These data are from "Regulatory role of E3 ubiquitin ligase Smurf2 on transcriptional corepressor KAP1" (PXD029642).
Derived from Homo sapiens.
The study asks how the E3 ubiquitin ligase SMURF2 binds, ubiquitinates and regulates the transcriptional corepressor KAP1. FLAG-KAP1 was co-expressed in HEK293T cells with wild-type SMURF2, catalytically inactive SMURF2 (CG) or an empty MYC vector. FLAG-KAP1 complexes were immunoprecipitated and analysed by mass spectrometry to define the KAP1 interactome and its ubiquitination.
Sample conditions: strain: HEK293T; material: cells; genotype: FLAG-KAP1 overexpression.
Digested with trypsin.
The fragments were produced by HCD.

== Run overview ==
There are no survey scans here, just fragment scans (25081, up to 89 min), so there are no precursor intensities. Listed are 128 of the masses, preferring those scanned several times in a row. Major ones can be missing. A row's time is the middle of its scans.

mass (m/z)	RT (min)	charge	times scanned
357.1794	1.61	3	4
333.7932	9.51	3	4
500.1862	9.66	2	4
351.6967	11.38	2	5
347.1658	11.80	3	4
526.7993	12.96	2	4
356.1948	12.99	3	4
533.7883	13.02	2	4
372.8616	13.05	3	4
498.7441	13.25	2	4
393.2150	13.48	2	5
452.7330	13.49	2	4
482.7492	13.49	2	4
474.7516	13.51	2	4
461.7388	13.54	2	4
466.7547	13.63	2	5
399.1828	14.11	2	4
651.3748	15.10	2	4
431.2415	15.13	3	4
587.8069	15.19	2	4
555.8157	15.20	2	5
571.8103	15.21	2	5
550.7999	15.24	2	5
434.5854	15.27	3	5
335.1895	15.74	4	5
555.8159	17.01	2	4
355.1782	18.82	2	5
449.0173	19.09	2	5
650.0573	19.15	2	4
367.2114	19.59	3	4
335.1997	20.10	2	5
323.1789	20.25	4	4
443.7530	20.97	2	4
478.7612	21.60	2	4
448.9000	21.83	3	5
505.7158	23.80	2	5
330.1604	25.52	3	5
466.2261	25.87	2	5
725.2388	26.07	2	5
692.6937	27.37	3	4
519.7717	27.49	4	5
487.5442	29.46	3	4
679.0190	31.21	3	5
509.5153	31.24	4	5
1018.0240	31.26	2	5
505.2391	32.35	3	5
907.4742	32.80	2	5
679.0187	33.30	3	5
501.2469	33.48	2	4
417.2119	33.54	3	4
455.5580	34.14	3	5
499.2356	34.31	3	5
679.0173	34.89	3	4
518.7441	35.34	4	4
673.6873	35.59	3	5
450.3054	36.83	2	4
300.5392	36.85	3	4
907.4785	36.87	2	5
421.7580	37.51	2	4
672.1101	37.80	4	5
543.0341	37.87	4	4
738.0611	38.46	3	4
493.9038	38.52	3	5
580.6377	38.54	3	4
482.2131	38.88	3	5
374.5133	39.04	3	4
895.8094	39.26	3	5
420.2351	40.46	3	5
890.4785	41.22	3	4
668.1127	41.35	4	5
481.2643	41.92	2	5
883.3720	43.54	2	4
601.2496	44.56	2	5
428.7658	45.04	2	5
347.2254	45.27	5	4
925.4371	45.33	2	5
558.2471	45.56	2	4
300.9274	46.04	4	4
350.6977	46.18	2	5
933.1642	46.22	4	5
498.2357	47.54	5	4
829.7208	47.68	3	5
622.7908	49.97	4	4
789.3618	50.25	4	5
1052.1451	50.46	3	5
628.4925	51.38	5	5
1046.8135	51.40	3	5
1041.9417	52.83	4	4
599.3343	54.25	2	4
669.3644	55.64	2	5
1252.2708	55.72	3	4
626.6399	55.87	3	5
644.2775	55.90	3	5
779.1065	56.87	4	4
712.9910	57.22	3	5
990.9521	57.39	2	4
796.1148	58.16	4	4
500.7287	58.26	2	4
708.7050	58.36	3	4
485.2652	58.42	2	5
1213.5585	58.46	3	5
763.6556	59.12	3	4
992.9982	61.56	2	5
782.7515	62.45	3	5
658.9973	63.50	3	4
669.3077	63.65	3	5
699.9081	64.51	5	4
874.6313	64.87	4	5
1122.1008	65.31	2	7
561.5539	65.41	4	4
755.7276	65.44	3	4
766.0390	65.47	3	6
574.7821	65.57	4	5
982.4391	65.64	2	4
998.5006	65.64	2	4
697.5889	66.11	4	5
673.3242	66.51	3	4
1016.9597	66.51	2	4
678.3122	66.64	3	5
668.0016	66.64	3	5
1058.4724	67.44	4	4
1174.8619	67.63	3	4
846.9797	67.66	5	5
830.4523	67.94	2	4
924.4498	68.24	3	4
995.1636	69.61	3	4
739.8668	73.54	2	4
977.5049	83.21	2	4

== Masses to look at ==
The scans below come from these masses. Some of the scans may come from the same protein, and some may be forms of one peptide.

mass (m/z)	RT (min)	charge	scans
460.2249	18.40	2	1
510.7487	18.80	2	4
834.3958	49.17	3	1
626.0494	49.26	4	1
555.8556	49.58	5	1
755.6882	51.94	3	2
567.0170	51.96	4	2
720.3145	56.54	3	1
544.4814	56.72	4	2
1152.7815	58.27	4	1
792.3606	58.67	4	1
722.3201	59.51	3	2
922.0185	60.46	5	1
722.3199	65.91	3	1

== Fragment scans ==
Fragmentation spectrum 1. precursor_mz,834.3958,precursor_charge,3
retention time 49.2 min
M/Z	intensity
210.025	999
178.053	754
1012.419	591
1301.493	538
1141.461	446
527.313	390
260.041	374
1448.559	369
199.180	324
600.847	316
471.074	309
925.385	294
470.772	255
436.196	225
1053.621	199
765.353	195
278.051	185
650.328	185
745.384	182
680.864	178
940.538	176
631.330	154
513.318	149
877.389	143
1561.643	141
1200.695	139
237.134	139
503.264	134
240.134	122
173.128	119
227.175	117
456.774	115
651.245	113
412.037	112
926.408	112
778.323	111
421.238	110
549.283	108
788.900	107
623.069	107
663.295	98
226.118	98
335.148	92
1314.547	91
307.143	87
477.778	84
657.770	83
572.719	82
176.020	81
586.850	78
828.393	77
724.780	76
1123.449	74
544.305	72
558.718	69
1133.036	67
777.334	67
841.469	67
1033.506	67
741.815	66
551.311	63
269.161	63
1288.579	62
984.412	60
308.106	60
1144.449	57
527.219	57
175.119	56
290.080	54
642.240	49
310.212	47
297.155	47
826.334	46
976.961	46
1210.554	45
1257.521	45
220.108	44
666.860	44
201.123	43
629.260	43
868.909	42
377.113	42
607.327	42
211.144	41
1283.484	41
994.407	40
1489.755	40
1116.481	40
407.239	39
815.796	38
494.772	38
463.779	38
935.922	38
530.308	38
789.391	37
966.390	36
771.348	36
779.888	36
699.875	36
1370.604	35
Peaks accounted for:
175.119	y1
211.144	internal PL
237.134	b2
290.080	internal C(cam)E
308.106	internal FC(cam)
310.212	internal PLV
335.148	y2
377.113	internal C(cam)ES
421.238	b7^2+
436.196	y3
470.772	b8^2+
527.313	b9^2+
549.283	y4
600.847	b10^2+
631.330	b5
642.240	y10-H2O^2+
650.328	y5
651.245	y10^2+
680.864	b11^2+
724.780	y11^2+
745.384	b12^2+
765.353	y6
779.888	b13-H2O^2+
788.900	b13^2+
828.393	parent-H2O^3+
841.469	b7
868.909	b14^2+
925.385	y7
935.922	y15^2+
940.538	b8
976.961	b16^2+
994.407	y8-H2O
1012.419	y8
1053.621	b9
1123.449	y9-H2O
1133.036	y18^2+
1141.461	y9
1200.695	b10
1283.484	y10-H2O
1301.493	y10
1448.559	y11
1489.755	b12
1561.643	y12
Shortlist:
#1 VHKHEPLVLFC(cam)ESC(cam)DTLTC(cam)R (prob. 0.99)

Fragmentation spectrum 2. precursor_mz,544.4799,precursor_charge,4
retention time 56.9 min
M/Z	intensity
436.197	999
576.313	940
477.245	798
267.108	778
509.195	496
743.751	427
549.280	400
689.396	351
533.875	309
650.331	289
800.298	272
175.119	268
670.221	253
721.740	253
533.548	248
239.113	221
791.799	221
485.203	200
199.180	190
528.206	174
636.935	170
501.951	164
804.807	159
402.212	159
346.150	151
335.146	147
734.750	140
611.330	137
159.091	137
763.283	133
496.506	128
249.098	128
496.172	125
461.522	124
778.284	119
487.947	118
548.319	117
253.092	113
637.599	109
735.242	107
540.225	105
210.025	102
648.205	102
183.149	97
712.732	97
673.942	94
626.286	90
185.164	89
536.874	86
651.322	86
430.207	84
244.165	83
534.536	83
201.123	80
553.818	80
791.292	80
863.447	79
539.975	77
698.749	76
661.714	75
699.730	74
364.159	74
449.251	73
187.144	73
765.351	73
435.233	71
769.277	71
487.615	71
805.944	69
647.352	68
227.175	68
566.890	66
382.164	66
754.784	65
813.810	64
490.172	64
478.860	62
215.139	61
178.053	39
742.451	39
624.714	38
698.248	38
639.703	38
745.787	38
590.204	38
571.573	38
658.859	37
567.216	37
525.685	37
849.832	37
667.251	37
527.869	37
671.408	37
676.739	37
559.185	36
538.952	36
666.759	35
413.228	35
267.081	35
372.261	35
Against scan 1, the neutral mass is about 326.28 Da lighter. Recurring here: that scan's y1, y2, y3, y4, y5 and y6. Shifted by that mass, divided by the ion's charge: scan 1's b16^2+ to 813.810 (b13^2+ here).
Peaks accounted for:
175.119	y1
187.144	internal TL-CO
215.139	internal TL
239.113	a2
249.098	b2-H2O
267.108	b2
335.146	y2
346.150	b3-H2O
364.159	b3
436.197	y3
449.251	a4
477.245	b4
539.975	parent-H2O^4+
540.225	parent-NH3^4+
548.319	a5
549.280	y4
576.313	b5
590.204	y9^2+
650.331	y5
661.714	y10-NH3^2+
670.221	y10^2+
689.396	b6
734.750	y11-H2O^2+
735.242	y11-NH3^2+
743.751	y11^2+
763.283	b12^2+
765.351	y6
791.292	y12-H2O^2+
800.298	y12^2+
804.807	b13-H2O^2+
813.810	b13^2+
849.832	y13^2+
Shortlist:
#1 HEPLVLFC(cam)ESC(cam)DTLTC(cam)R plus a calcium ion in place of two protons (+37.947 Da), site not determined (prob. 0.90)

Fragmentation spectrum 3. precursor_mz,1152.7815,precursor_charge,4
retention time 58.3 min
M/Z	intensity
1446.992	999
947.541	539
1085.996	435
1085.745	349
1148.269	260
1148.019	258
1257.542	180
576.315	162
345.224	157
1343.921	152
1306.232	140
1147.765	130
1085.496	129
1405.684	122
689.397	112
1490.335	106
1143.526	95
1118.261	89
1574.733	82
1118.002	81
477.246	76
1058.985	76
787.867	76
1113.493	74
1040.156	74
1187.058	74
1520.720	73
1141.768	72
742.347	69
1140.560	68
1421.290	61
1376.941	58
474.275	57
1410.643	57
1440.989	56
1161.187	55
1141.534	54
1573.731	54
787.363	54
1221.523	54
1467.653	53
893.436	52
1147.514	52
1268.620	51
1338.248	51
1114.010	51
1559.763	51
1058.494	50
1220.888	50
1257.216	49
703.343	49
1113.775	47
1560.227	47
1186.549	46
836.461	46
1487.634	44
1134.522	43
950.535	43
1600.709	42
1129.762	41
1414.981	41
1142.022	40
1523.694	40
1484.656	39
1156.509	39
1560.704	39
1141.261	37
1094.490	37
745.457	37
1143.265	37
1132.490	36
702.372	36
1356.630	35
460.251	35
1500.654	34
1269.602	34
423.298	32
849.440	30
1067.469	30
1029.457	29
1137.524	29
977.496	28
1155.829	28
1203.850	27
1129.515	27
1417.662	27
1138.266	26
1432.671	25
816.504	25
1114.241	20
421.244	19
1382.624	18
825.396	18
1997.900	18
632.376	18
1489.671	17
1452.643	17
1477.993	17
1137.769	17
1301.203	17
Peaks accounted for:
345.224	y3
423.298	internal PLVL
460.251	y4
477.246	b4
576.315	b5
689.397	b6
702.372	y6
703.343	y11^2+
836.461	b7
849.440	y7
893.436	y14^2+
977.496	y8
1040.156	y25^3+
1067.469	b26^3+
1085.496	y35^4+
1085.745	y35^4+ isotope
1085.996	y35^4+ 2nd isotope
1140.560	y9
1147.514	parent-H2O^4+
1147.765	parent-NH3^4+
1148.019	parent-NH3^4+ isotope
1148.269	parent-NH3^4+ 2nd isotope
1155.829	b28^3+
1186.549	y19^2+
1187.058	y19^2+ isotope
1203.850	y29^3+
1257.216	y30^3+
1257.542	y30^3+ isotope
1268.620	y10
1306.232	y31^3+
1343.921	y32^3+
1376.941	y33^3+
1382.624	b33^3+
1405.684	y11
1446.992	y35^3+
1452.643	y23^2+
1487.634	b12
1520.720	y12
1559.763	y25^2+
1600.709	b26^2+
Shortlist:
#1 HEPLVLFC(cam)ESC(cam)DTLTC(cam)RDC(cam)QLNAHKDHQYQFLEDAVR at M+3 (prob. 0.85)
#2 HEPLVLFC(cam)ESC(cam)DTLTC(cam)RDC(cam)QLN(deam)AHKDHQYQFLEDAVR at M+2 (prob. 0.10)

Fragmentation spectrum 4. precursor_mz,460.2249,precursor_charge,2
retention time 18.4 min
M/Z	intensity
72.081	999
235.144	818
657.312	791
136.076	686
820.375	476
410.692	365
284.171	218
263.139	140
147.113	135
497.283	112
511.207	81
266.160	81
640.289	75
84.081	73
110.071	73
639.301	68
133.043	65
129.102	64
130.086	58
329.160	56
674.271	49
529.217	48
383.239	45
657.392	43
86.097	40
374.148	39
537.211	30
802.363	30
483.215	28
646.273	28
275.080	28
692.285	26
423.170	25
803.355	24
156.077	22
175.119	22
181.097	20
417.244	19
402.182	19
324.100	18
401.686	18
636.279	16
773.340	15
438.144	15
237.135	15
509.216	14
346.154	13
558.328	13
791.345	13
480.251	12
Peaks accounted for:
72.081	immonium V
84.081	immonium K-NH3
110.071	immonium H
129.102	y1-H2O
130.086	y1-NH3
133.043	immonium C(cam)
136.076	immonium Y
147.113	y1
235.144	a2
237.135	internal VH
263.139	b2
266.160	y2-H2O
275.080	internal C(cam)N
284.171	y2
324.100	internal YC(cam)
329.160	y5^2+
374.148	internal C(cam)NV
383.239	y3
402.182	y6-NH3^2+
410.692	y6^2+
423.170	b3
438.144	internal YC(cam)N
480.251	y4-NH3
497.283	y4
509.216	a4
511.207	internal C(cam)NVH
537.211	b4
636.279	b5
640.289	y5-NH3
657.312	y5
773.340	b6
803.355	y6-NH3
820.375	y6
Shortlist:
#1 VYC(cam)NVHK (prob. 0.99)

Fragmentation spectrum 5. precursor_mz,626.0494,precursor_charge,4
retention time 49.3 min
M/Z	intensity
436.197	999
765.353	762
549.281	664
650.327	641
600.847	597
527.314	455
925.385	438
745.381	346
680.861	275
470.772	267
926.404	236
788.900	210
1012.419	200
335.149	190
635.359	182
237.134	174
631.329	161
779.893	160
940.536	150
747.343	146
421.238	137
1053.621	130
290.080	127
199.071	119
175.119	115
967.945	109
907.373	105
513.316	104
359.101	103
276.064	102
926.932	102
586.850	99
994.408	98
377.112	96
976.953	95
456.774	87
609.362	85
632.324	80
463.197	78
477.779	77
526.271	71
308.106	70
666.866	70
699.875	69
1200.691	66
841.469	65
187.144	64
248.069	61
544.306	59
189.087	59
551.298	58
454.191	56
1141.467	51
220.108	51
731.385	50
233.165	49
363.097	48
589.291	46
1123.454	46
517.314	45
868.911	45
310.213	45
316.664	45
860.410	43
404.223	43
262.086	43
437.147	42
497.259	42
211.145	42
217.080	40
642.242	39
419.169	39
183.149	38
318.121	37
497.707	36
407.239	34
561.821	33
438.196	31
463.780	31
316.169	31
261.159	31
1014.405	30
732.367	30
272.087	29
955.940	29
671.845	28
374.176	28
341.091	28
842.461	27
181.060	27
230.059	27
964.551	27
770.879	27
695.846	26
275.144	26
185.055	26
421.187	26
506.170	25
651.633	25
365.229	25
Same neutral mass as scan 1, in a different charge state and at about the same time. Shared peaks include that scan's y2, y3, y4, y5, y6, y7, y8 and y9.
Peaks accounted for:
175.119	y1
183.149	internal PL-CO
189.087	internal ES-CO
199.071	internal ES-H2O
211.145	internal PL
217.080	internal ES
230.059	internal SC(cam)-H2O
233.165	internal LF-CO
237.134	b2
248.069	internal SC(cam)
261.159	internal LF
262.086	internal TC(cam)
275.144	y4^2+
276.064	internal C(cam)D
290.080	internal C(cam)E
308.106	internal FC(cam)
310.213	internal PLV
316.169	b5^2+
316.664	y5-H2O^2+
318.121	y2-NH3
335.149	y2
359.101	internal C(cam)ES-H2O
363.097	internal SC(cam)D
365.229	b3
374.176	y6-H2O^2+
377.112	internal C(cam)ES
419.169	y3-NH3
421.187	internal LFC(cam)
421.238	b7^2+
436.197	y3
437.147	internal FC(cam)E
454.191	y7-H2O^2+
463.197	y7^2+
470.772	b8^2+
497.259	b12^3+
497.707	y8-H2O^2+
526.271	b13^3+
527.314	b9^2+
549.281	y4
600.847	b10^2+
631.329	b5
642.242	y10-H2O^2+
650.327	y5
651.633	b16^3+
680.861	b11^2+
745.381	b12^2+
747.343	y6-H2O
765.353	y6
779.893	b13-H2O^2+
788.900	b13^2+
841.469	b7
860.410	b14-NH3^2+
868.911	b14^2+
907.373	y7-H2O
925.385	y7
940.536	b8
967.945	b16-H2O^2+
976.953	b16^2+
994.408	y8-H2O
1012.419	y8
1053.621	b9
1123.454	y9-H2O
1141.467	y9
1200.691	b10
Shortlist:
#1 VHKHEPLVLFC(cam)ESC(cam)DTLTC(cam)R (prob. 0.99)

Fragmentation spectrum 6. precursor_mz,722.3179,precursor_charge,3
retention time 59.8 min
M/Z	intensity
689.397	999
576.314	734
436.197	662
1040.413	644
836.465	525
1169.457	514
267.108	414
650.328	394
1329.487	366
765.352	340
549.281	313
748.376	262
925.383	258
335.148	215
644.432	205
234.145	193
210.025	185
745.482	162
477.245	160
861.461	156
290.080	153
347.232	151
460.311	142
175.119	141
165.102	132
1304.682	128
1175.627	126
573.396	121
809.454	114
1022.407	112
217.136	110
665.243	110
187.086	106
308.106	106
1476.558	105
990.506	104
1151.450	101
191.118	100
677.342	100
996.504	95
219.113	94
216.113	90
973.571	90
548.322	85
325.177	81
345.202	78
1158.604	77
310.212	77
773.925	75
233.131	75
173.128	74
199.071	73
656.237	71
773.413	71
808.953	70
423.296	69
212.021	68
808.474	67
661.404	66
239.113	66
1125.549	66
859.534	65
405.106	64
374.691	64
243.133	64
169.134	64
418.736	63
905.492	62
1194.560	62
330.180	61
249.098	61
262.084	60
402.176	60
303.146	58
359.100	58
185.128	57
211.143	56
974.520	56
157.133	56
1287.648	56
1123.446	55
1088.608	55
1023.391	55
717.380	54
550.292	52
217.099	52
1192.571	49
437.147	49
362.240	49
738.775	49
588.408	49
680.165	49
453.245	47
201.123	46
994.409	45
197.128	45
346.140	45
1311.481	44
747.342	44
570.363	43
Relative to scan 2, the neutral mass is about 9.96 Da lighter. Shared peaks include that scan's b5, b6, y1, y2, y3, y4, y5 and y6. Moved by the same mass, divided by the ion's charge: scan 2's y10^2+ to 665.243, y11^2+ to 738.775.
Peaks accounted for:
175.119	y1
211.143	internal PL
239.113	a2
249.098	b2-H2O
262.084	internal TC(cam)
267.108	b2
290.080	internal C(cam)E
308.106	internal FC(cam)
310.212	internal PLV
335.148	y2
345.202	b6^2+
405.106	internal C(cam)ES(fo)
418.736	b7^2+
423.296	internal PLVL
436.197	y3
437.147	internal FC(cam)E
477.245	b4
548.322	a5
549.281	y4
570.363	internal PLVLF
576.314	b5
650.328	y5
656.237	y10-H2O^2+
661.404	a6
665.243	y10^2+
689.397	b6
738.775	y11^2+
747.342	y6-H2O
765.352	y6
808.474	a7
836.465	b7
925.383	y7
996.504	b8
1022.407	y8-H2O
1023.391	y8-NH3
1040.413	y8
1125.549	b9
1151.450	y9-H2O
1169.457	y9
1311.481	y10-H2O
1329.487	y10
1476.558	y11
Shortlist:
#1 HEPLVLFC(cam)ES(fo)C(cam)DTLTC(cam)R (prob. 0.90)

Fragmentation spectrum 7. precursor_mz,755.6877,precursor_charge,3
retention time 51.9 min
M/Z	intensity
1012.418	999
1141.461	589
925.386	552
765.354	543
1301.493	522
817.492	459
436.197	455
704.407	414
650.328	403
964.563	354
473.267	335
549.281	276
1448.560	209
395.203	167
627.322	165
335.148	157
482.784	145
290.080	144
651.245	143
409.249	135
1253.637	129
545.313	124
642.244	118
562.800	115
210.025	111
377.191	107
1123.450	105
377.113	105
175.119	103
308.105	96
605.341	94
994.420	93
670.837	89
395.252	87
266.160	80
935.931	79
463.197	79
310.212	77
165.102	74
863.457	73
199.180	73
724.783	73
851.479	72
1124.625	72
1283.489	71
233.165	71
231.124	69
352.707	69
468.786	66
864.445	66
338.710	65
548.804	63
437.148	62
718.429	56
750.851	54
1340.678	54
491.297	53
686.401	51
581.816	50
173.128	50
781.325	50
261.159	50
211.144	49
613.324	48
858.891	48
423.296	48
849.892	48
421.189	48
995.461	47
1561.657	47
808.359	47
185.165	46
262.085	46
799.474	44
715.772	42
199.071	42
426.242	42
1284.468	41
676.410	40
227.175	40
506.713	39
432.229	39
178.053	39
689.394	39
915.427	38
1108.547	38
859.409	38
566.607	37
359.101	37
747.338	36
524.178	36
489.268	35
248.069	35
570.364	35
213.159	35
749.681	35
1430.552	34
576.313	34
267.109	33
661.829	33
Against scan 1, the neutral mass is about 236.12 Da lighter. Shared peaks include scan 1's y8, y9, y10, y10^2+, y11, y11^2+, y12 and y15^2+. Shifted by that mass, divided by the ion's charge: that scan's b5 to 395.203 (b3 here), b7 to 605.341 (b5 here), b8 to 704.407 (b6 here), b8^2+ to 352.707 (b6^2+ here), b9 to 817.492 (b7 here).
Peaks accounted for:
175.119	y1
185.165	internal LV-CO
211.144	internal PL
213.159	internal LV
233.165	internal LF-CO
248.069	internal SC(cam)
261.159	internal LF
262.085	internal TC(cam)
266.160	b2
267.109	internal HE
290.080	internal C(cam)E
308.105	internal FC(cam)
310.212	internal PLV
335.148	y2
352.707	b6^2+
359.101	internal C(cam)ES-H2O
377.113	internal C(cam)ES
377.191	b3-H2O
395.203	b3
409.249	b7^2+
421.189	internal LFC(cam)
423.296	internal PLVL
436.197	y3
437.148	internal FC(cam)E
463.197	y7^2+
482.784	b8^2+
506.713	y8^2+
524.178	internal FC(cam)ES
549.281	y4
562.800	b9^2+
570.364	internal PLVLF
605.341	b5
627.322	b10^2+
642.244	y10-H2O^2+
650.328	y5
651.245	y10^2+
661.829	b11-H2O^2+
670.837	b11^2+
676.410	a6
686.401	b6-H2O
704.407	b6
715.772	y11-H2O^2+
724.783	y11^2+
747.338	y6-H2O
749.681	parent-H2O^3+
750.851	b12^2+
765.354	y6
781.325	y12^2+
799.474	b7-H2O
808.359	b13^2+
817.492	b7
849.892	b14-H2O^2+
858.891	b14^2+
915.427	b15^2+
925.386	y7
935.931	y15^2+
964.563	b8
1012.418	y8
1123.450	y9-H2O
1141.461	y9
1253.637	b10
1283.489	y10-H2O
1284.468	y10-NH3
1301.493	y10
1430.552	y11-H2O
1448.560	y11
1561.657	y12
Shortlist:
#1 KHEPLVLFC(cam)ESC(cam)DTLTC(cam)R (prob. 0.99)

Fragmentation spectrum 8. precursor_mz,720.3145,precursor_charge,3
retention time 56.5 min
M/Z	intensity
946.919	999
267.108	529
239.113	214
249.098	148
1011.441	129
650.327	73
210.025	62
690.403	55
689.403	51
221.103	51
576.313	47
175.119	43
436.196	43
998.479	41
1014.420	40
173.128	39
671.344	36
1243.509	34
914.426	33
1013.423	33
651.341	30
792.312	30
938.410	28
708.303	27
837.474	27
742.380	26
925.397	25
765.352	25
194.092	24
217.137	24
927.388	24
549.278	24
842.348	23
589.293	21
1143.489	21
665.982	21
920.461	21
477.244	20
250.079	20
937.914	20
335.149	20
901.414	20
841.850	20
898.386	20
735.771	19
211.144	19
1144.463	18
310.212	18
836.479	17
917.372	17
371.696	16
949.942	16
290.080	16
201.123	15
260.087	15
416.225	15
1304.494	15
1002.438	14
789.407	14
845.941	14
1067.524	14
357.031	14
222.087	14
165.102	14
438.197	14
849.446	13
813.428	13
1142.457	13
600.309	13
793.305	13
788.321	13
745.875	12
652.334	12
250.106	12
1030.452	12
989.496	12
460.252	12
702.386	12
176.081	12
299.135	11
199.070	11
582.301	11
Against scan 6, this peptide measures about 6.01 Da lighter. The peaks in common include that scan's b6, y1, y2, y3, y4, y5, y6 and y7. Moved by the same mass, divided by the ion's charge: scan 6's y11^2+ to 735.771.
Peaks accounted for:
175.119	y1
211.144	internal PL
239.113	a2
249.098	b2-H2O
267.108	b2
310.212	internal PLV
335.149	y2
436.196	y3
477.244	b4
549.278	y4
576.313	b5
650.327	y5
689.403	b6
735.771	y11^2+
765.352	y6
792.312	y12^2+
841.850	y13^2+
842.348	y13^2+ isotope
898.386	y14^2+
925.397	y7
937.914	y15-H2O^2+
938.410	y15-NH3^2+
946.919	y15^2+
1002.438	y16-H2O^2+
1011.441	y16^2+
Shortlist:
#1 HEPLVLFC(cam)ESC(cam)DTLTC(cam)R and a sodium ion in place of a proton (+21.982 Da), position not fixed by the fragments (prob. 0.90)

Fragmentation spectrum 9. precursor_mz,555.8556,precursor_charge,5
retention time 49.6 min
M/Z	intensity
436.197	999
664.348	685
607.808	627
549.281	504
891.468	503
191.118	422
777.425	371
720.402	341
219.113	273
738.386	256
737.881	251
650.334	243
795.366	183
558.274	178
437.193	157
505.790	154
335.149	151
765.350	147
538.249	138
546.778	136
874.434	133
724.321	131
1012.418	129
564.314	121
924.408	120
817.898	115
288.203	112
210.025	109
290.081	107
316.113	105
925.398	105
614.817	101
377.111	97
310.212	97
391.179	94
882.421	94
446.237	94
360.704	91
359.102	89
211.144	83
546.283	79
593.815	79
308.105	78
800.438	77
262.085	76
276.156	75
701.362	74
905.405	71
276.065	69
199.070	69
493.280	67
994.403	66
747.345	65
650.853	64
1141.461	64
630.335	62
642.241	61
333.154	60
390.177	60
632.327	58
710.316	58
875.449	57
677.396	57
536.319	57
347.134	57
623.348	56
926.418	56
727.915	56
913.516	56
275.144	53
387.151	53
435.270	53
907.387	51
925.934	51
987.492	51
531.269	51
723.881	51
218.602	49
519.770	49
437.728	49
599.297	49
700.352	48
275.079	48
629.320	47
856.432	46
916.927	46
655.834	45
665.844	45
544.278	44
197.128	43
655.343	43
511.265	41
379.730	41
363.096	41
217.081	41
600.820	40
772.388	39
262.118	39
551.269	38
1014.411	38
Relative to scan 5, this peptide measures about 274.07 Da heavier. The peaks in common include scan 5's y2, y3, y4, y4^2+, y5, y6, y8 and y9. Shifted by that mass, divided by the ion's charge: scan 5's b5 to 905.405 (b7 here), b7^2+ to 558.274 (b9^2+ here), b8^2+ to 607.808 (b10^2+ here), b9^2+ to 664.348 (b11^2+ here), b10^2+ to 737.881 (b12^2+ here).
Peaks accounted for:
199.070	internal ES-H2O
211.144	internal PL
217.081	internal ES
218.602	y3^2+
262.085	internal TC(cam)
275.079	b2
275.144	y4^2+
276.065	internal C(cam)D
290.081	internal C(cam)E
308.105	internal FC(cam)
310.212	internal PLV
335.149	y2
359.102	internal C(cam)ES-H2O
363.096	internal SC(cam)D
377.111	internal C(cam)ES
436.197	y3
531.269	y4-H2O
549.281	y4
558.274	b9^2+
599.297	b10-NH3^2+
607.808	b10^2+
642.241	y10-H2O^2+
650.334	y5
655.343	b11-H2O^2+
655.834	b11-NH3^2+
664.348	b11^2+
737.881	b12^2+
738.386	b12^2+ isotope
747.345	y6-H2O
765.350	y6
817.898	b13^2+
882.421	b14^2+
905.405	b7
916.927	b15-H2O^2+
925.934	b15^2+
994.403	y8-H2O
1012.418	y8
1141.461	y9
Shortlist:
#1 C(cam)NVHKHEPLVLFC(cam)ESC(cam)DTLTC(cam)R (prob. 0.99)

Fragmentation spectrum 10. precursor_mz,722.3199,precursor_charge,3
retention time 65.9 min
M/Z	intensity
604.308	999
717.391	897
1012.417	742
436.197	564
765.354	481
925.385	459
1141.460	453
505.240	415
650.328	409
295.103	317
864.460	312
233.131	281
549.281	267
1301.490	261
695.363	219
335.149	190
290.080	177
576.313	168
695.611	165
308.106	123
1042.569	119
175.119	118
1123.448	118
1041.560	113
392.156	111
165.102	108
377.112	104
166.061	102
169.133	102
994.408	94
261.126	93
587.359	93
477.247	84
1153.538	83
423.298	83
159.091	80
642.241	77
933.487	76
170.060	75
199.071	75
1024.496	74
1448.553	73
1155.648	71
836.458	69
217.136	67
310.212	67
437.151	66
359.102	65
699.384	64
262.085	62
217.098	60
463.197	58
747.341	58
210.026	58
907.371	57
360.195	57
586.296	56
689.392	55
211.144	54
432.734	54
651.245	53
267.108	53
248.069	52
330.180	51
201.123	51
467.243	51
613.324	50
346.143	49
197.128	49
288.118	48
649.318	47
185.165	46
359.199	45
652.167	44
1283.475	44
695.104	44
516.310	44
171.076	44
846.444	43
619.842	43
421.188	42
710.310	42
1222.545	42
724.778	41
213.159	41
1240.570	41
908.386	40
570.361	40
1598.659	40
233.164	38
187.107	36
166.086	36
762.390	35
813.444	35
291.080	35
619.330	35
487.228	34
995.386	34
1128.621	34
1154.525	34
Same precursor as scan 6, but 6 min later. A modification may sit on another residue here, which would move the fragments between the two sites. Recurring here: scan 6's y1, y2, y3, y4, y5, y6 and y7.
Peaks accounted for:
166.061	b1
175.119	y1
185.165	internal LV-CO
211.144	internal PL
213.159	internal LV
248.069	internal SC(cam)
262.085	internal TC(cam)
267.108	a2
290.080	internal C(cam)E
295.103	b2
308.106	internal FC(cam)
310.212	internal PLV
335.149	y2
359.102	internal C(cam)ES-H2O
359.199	b6^2+
377.112	internal C(cam)ES
392.156	b3
421.188	internal LFC(cam)
423.298	internal PLVL
432.734	b7^2+
436.197	y3
437.151	internal FC(cam)E
463.197	y7^2+
477.247	a4
487.228	b4-H2O
505.240	b4
549.281	y4
570.361	internal PLVLF
576.313	a5
586.296	b5-H2O
604.308	b5
642.241	y10-H2O^2+
650.328	y5
651.245	y10^2+
689.392	a6
699.384	b6-H2O
717.391	b6
724.778	y11^2+
747.341	y6-H2O
765.354	y6
846.444	b7-H2O
864.460	b7
907.371	y7-H2O
925.385	y7
994.408	y8-H2O
995.386	y8-NH3
1012.417	y8
1024.496	b8
1123.448	y9-H2O
1141.460	y9
1153.538	b9
1222.545	b10-H2O
1240.570	b10
1283.475	y10-H2O
1301.490	y10
1448.553	y11
1598.659	b13-H2O
Shortlist:
#1 (fo)-HEPLVLFC(cam)ESC(cam)DTLTC(cam)R (prob. 0.65)

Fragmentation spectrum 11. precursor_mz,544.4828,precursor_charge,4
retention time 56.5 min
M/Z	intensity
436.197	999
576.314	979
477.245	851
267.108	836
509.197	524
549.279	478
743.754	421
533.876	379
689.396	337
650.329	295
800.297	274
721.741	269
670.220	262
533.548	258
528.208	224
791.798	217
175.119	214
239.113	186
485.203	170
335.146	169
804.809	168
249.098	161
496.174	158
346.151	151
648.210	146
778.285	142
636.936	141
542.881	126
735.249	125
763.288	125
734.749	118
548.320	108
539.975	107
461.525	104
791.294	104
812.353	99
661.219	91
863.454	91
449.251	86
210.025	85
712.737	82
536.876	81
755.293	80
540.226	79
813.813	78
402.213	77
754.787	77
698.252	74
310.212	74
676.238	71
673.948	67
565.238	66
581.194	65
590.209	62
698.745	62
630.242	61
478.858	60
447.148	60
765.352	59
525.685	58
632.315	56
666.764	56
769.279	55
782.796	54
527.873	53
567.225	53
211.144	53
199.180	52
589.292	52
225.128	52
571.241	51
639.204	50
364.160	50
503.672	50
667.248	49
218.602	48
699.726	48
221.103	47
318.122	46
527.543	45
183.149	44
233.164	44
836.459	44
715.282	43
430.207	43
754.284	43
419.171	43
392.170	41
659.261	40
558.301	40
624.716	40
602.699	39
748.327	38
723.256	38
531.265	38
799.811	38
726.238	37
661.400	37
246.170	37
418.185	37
The same precursor as scan 2 and at about the same time. A modification may sit on another residue here, which would move the fragments between the two sites. The peaks in common include scan 2's y2, y3, y4, y5, y9^2+, y10^2+, y11^2+ and y12^2+.
Peaks accounted for:
175.119	y1
183.149	internal PL-CO
211.144	internal PL
218.602	y3^2+
239.113	a2
249.098	b2-H2O
267.108	b2
310.212	internal PLV
318.122	y2-NH3
335.146	y2
346.151	b3-H2O
364.160	b3
418.185	y3-H2O
419.171	y3-NH3
436.197	y3
449.251	a4
477.245	b4
525.685	y8^2+
531.265	y4-H2O
539.975	parent-H2O^4+
540.226	parent-NH3^4+
548.320	a5
549.279	y4
558.301	b5-H2O
576.314	b5
590.209	y9^2+
632.315	y5-H2O
650.329	y5
661.219	y10-H2O^2+
661.400	a6
670.220	y10^2+
689.396	b6
734.749	y11-H2O^2+
735.249	y11-NH3^2+
743.754	y11^2+
754.284	b12-H2O^2+
754.787	b12-H2O^2+ isotope
755.293	b12-H2O^2+ 2nd isotope
763.288	b12^2+
791.294	y12-H2O^2+
791.798	y12-NH3^2+
800.297	y12^2+
804.809	b13-H2O^2+
813.813	b13^2+
836.459	b7
Shortlist:
#1 HEPLVLFC(cam)ESC(cam)DTLTC(cam)R with a potassium ion in place of a proton (+37.956 Da); the site is not settled (prob. 0.90)

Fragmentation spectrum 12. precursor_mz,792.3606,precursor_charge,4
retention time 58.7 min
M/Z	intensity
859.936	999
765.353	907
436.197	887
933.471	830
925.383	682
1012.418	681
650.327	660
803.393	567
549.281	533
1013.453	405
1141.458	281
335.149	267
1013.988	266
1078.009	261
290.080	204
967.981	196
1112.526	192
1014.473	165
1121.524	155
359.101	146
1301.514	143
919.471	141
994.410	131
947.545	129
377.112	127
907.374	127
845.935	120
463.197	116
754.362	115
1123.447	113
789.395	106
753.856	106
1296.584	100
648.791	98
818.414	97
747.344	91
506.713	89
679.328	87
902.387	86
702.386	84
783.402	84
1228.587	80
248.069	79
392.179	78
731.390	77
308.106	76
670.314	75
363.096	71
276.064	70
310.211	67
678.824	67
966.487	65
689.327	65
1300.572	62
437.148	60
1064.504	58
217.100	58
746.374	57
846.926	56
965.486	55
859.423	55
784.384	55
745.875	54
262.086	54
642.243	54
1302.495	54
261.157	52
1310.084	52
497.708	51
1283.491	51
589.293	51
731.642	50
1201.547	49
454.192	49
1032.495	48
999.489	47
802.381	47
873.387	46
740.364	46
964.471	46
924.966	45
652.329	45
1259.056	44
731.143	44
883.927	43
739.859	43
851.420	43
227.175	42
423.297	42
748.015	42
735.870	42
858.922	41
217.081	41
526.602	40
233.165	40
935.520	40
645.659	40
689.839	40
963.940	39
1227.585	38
Peaks accounted for:
217.081	internal ES
233.165	internal LF-CO
248.069	internal SC(cam)
261.157	internal LF
262.086	internal TC(cam)
276.064	internal C(cam)D
290.080	internal C(cam)E
308.106	internal FC(cam)
310.211	internal PLV
335.149	y2
359.101	internal C(cam)ES-H2O
363.096	internal SC(cam)D
377.112	internal C(cam)ES
392.179	b3
423.297	internal PLVL
436.197	y3
437.148	internal FC(cam)E
454.192	y7-H2O^2+
463.197	y7^2+
497.708	y8-H2O^2+
506.713	y8^2+
549.281	y4
642.243	y10-H2O^2+
648.791	b10^2+
650.327	y5
747.344	y6-H2O
748.015	b18^3+
753.856	b12^2+
754.362	b12^2+ isotope
765.353	y6
803.393	b13^2+
851.420	b14-NH3^2+
859.936	b14^2+
873.387	b21^3+
902.387	b7
907.374	y7-H2O
924.966	b15-NH3^2+
925.383	y7
933.471	b15^2+
994.410	y8-H2O
1012.418	y8
1013.453	b8-NH3
1078.009	b17^2+
1112.526	b18-H2O^2+
1121.524	b18^2+
1123.447	y9-H2O
1141.458	y9
1201.547	b19^2+
1259.056	b20^2+
1283.491	y10-H2O
1296.584	b10
1300.572	b21-H2O^2+
Shortlist:
#1 T(fo)VYC(cam)NVHKHEPLVLFC(cam)ESC(cam)DTLTC(cam)R (prob. 0.45)
#2 (fo)-TVYC(cam)NVHKHEPLVLFC(cam)ESC(cam)DTLTC(cam)R (prob. 0.30)
#3 TVYC(cam)NVHK(fo)HEPLVLFC(cam)ESC(cam)DTLTC(cam)R (prob. 0.05)

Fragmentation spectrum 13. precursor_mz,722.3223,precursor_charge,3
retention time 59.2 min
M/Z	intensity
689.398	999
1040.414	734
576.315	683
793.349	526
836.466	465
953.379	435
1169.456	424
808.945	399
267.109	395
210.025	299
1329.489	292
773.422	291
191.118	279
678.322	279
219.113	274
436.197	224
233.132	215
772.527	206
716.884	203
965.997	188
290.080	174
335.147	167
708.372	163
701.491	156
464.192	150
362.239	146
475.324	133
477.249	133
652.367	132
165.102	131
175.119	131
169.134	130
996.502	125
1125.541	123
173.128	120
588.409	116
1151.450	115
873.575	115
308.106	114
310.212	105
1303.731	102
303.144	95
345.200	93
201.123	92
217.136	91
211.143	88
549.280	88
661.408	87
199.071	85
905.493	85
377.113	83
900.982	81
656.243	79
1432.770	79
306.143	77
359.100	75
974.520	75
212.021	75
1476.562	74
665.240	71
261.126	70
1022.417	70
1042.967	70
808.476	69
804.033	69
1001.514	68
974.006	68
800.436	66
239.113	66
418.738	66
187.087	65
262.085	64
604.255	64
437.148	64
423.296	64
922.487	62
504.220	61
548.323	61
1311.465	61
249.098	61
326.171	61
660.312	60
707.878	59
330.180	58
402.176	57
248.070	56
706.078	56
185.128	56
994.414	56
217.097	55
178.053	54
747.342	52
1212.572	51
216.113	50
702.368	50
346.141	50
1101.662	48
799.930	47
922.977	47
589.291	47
Same precursor as scan 6. A modification may sit on another residue here, which would move the fragments between the two sites. The peaks in common include that scan's y2, y3, y4, y8, y9, y10, y10^2+ and y11.
Peaks accounted for:
175.119	y1
211.143	internal PL
239.113	a2
248.070	internal SC(cam)
249.098	b2-H2O
262.085	internal TC(cam)
267.109	b2
290.080	internal C(cam)E
308.106	internal FC(cam)
310.212	internal PLV
335.147	y2
345.200	b6^2+
359.100	internal C(cam)ES-H2O
377.113	internal C(cam)ES
418.738	b7^2+
423.296	internal PLVL
436.197	y3
437.148	internal FC(cam)E
477.249	b4
548.323	a5
549.280	y4
576.315	b5
656.243	y10-H2O^2+
660.312	y5-H2O
661.408	a6
665.240	y10^2+
678.322	y5
689.398	b6
793.349	y6
808.476	a7
836.466	b7
953.379	y7
996.502	b8
1040.414	y8
1125.541	b9
1151.450	y9-H2O
1169.456	y9
1212.572	b10
1311.465	y10-H2O
1329.489	y10
1476.562	y11
Shortlist:
#1 HEPLVLFC(cam)ESC(cam)DT(fo)LTC(cam)R (prob. 0.85)
#2 HEPLVLFC(cam)ESC(cam)DTLT(fo)C(cam)R (prob. 0.05)

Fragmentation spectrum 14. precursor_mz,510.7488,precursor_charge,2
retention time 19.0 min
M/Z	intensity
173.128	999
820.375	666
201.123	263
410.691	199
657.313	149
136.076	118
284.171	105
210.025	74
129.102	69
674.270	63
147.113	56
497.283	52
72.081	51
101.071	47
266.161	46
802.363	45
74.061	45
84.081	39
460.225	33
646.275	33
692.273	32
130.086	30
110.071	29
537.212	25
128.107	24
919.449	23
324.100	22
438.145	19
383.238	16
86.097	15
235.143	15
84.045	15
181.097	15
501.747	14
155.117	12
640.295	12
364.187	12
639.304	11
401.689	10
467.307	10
Compared with scan 4, the neutral mass is about 101.05 Da heavier. Recurring here: that scan's y1, y2, y3, y4, y5, y6 and y6^2+. Moved by the same mass: scan 4's b2 to 364.187 (b3 here).
Peaks accounted for:
72.081	immonium V
74.061	a1
84.081	immonium K-NH3
110.071	immonium H
129.102	y1-H2O
130.086	y1-NH3
136.076	immonium Y
147.113	y1
173.128	a2
201.123	b2
266.161	y2-H2O
284.171	y2
324.100	internal YC(cam)
364.187	b3
383.238	y3
410.691	y6^2+
438.145	internal YC(cam)N
460.225	y7^2+
497.283	y4
501.747	parent-H2O^2+
537.212	internal VYC(cam)N
657.313	y5
820.375	y6
919.449	y7
Shortlist:
#1 TVYC(cam)NVHK (prob. 0.99)

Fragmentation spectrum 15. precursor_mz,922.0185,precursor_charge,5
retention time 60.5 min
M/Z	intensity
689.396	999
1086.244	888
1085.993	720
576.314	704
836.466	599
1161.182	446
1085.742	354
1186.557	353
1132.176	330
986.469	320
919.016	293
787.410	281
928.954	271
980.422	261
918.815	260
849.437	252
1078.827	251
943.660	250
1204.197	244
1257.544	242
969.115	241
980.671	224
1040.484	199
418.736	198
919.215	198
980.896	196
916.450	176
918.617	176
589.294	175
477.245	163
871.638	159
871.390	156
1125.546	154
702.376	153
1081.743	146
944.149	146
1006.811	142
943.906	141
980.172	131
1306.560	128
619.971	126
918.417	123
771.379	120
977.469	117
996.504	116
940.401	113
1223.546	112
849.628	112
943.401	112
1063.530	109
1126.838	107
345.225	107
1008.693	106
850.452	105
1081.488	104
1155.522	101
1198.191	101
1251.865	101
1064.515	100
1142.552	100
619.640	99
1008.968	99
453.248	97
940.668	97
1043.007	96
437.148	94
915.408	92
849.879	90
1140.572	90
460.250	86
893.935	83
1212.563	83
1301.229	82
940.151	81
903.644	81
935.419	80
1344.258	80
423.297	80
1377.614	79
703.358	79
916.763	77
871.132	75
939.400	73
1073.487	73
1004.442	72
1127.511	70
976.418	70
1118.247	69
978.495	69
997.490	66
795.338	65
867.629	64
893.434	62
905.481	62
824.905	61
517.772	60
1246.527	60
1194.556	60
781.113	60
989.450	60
Compared with scan 11, this peptide measures about 2431.15 Da heavier. The peaks in common include that scan's b4, b5, b6 and b7.
Peaks accounted for:
345.225	y3
418.736	b7^2+
423.297	internal PLVL
437.148	internal FC(cam)E
460.250	y4
477.245	b4
576.314	b5
589.294	y5
619.640	y15^3+
619.971	y15^3+ isotope
689.396	b6
702.376	y6
824.905	y13^2+
836.466	b7
849.437	y7
893.434	y14^2+
893.935	y14^2+ isotope
918.417	parent-H2O^5+
918.617	parent-NH3^5+
918.815	parent-NH3^5+ isotope
919.016	parent-NH3^5+ 2nd isotope
919.215	parent-NH3^5+ 3rd isotope
928.954	y15^2+
935.419	y22^3+
969.115	y23^3+
977.469	y16-H2O^2+
978.495	b8-H2O
986.469	y16^2+
996.504	b8
1006.811	y24^3+
1040.484	y25^3+
1043.007	y17^2+
1078.827	y26^3+
1125.546	b9
1132.176	y27^3+
1140.572	y9
1161.182	y28^3+
1194.556	b10-H2O
1204.197	y29^3+
1212.563	b10
1257.544	y30^3+
1306.560	y31^3+
1344.258	y32^3+
Shortlist:
#1 HEPLVLFC(cam)ESC(cam)DTLTC(cam)RDC(cam)QLN(deam)AHKDHQYQFLEDAVR (prob. 0.90)

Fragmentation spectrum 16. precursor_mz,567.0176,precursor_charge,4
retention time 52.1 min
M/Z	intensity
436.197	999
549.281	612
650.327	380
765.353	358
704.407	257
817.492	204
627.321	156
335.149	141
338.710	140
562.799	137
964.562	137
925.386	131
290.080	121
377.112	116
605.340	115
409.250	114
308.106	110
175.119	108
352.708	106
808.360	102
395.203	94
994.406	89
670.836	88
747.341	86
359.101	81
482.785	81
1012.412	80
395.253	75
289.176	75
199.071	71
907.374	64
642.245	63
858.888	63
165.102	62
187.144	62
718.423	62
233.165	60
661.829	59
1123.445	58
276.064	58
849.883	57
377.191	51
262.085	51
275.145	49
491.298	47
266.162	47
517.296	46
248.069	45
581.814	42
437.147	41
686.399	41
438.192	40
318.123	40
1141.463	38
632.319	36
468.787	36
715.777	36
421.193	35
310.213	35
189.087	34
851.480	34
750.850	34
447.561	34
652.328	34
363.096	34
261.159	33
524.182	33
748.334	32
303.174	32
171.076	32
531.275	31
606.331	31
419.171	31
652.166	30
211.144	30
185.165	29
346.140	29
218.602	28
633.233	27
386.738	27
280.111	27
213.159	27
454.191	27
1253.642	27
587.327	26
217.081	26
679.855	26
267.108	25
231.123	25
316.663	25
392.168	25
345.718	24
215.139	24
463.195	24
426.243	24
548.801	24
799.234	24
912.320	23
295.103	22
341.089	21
The same neutral mass as scan 7, at another charge and at about the same time. Recurring here: scan 7's y3, y4, y5, y6, y7, y7^2+, y8 and y9.
Peaks accounted for:
175.119	y1
185.165	internal LV-CO
187.144	internal TL-CO
189.087	internal ES-CO
199.071	internal ES-H2O
211.144	internal PL
213.159	internal LV
215.139	internal TL
217.081	internal ES
218.602	y3^2+
233.165	internal LF-CO
248.069	internal SC(cam)
261.159	internal LF
262.085	internal TC(cam)
266.162	b2
267.108	internal HE
275.145	y4^2+
276.064	internal C(cam)D
280.111	internal FC(cam)-CO
290.080	internal C(cam)E
303.174	b5^2+
308.106	internal FC(cam)
310.213	internal PLV
316.663	y5-H2O^2+
318.123	y2-NH3
335.149	y2
352.708	b6^2+
359.101	internal C(cam)ES-H2O
363.096	internal SC(cam)D
377.112	internal C(cam)ES
377.191	b3-H2O
395.203	b3
409.250	b7^2+
419.171	y3-NH3
421.193	internal LFC(cam)
436.197	y3
437.147	internal FC(cam)E
447.561	b11^3+
454.191	y7-H2O^2+
463.195	y7^2+
482.785	b8^2+
524.182	internal FC(cam)ES
531.275	y4-H2O
549.281	y4
562.799	b9^2+
587.327	b5-H2O
605.340	b5
627.321	b10^2+
632.319	y5-H2O
642.245	y10-H2O^2+
650.327	y5
661.829	b11-H2O^2+
670.836	b11^2+
686.399	b6-H2O
704.407	b6
715.777	y11-H2O^2+
747.341	y6-H2O
748.334	y6-NH3
750.850	b12^2+
765.353	y6
808.360	b13^2+
817.492	b7
849.883	b14-H2O^2+
858.888	b14^2+
907.374	y7-H2O
925.386	y7
964.562	b8
994.406	y8-H2O
1012.412	y8
1123.445	y9-H2O
1141.463	y9
1253.642	b10
Shortlist:
#1 KHEPLVLFC(cam)ESC(cam)DTLTC(cam)R (prob. 0.99)

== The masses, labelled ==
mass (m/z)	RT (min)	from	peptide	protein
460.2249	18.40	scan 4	VYC(cam)NVHK	TRIM28
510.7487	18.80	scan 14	TVYC(cam)NVHK	TRIM28
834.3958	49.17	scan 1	VHKHEPLVLFC(cam)ESC(cam)DTLTC(cam)R	TRIM28
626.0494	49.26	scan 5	VHKHEPLVLFC(cam)ESC(cam)DTLTC(cam)R	TRIM28
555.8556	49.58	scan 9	C(cam)NVHKHEPLVLFC(cam)ESC(cam)DTLTC(cam)R	TRIM28
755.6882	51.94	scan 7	KHEPLVLFC(cam)ESC(cam)DTLTC(cam)R	TRIM28
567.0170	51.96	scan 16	KHEPLVLFC(cam)ESC(cam)DTLTC(cam)R	TRIM28
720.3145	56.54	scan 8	HEPLVLFC(cam)ESC(cam)DTLTC(cam)R and a sodium ion in place of a proton (+21.982 Da), position not fixed by the fragments	TRIM28
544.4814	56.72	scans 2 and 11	HEPLVLFC(cam)ESC(cam)DTLTC(cam)R, carrying a calcium ion in place of two protons (+37.947 Da) at an undetermined site	TRIM28
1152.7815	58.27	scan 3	HEPLVLFC(cam)ESC(cam)DTLTC(cam)RDC(cam)QLNAHKDHQYQFLEDAVR at M+3	TRIM28
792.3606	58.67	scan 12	T(fo)VYC(cam)NVHKHEPLVLFC(cam)ESC(cam)DTLTC(cam)R (site uncertain)	TRIM28
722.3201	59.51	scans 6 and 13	HEPLVLFC(cam)ES(fo)C(cam)DTLTC(cam)R	TRIM28
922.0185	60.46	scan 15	HEPLVLFC(cam)ESC(cam)DTLTC(cam)RDC(cam)QLN(deam)AHKDHQYQFLEDAVR	TRIM28
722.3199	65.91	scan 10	(fo)-HEPLVLFC(cam)ESC(cam)DTLTC(cam)R (uncertain)	TRIM28, if the peptide is right

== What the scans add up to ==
- Scans 1, 2, 3, 4, 5, 6, 7, 8, 9, 11, 12, 13, 14, 15 and 16: 8 peptides of Transcription intermediary factor 1-beta (TRIM28, Q13263). These scans cover residues 206-250 of its 835 residues. Scan 10 may belong here too.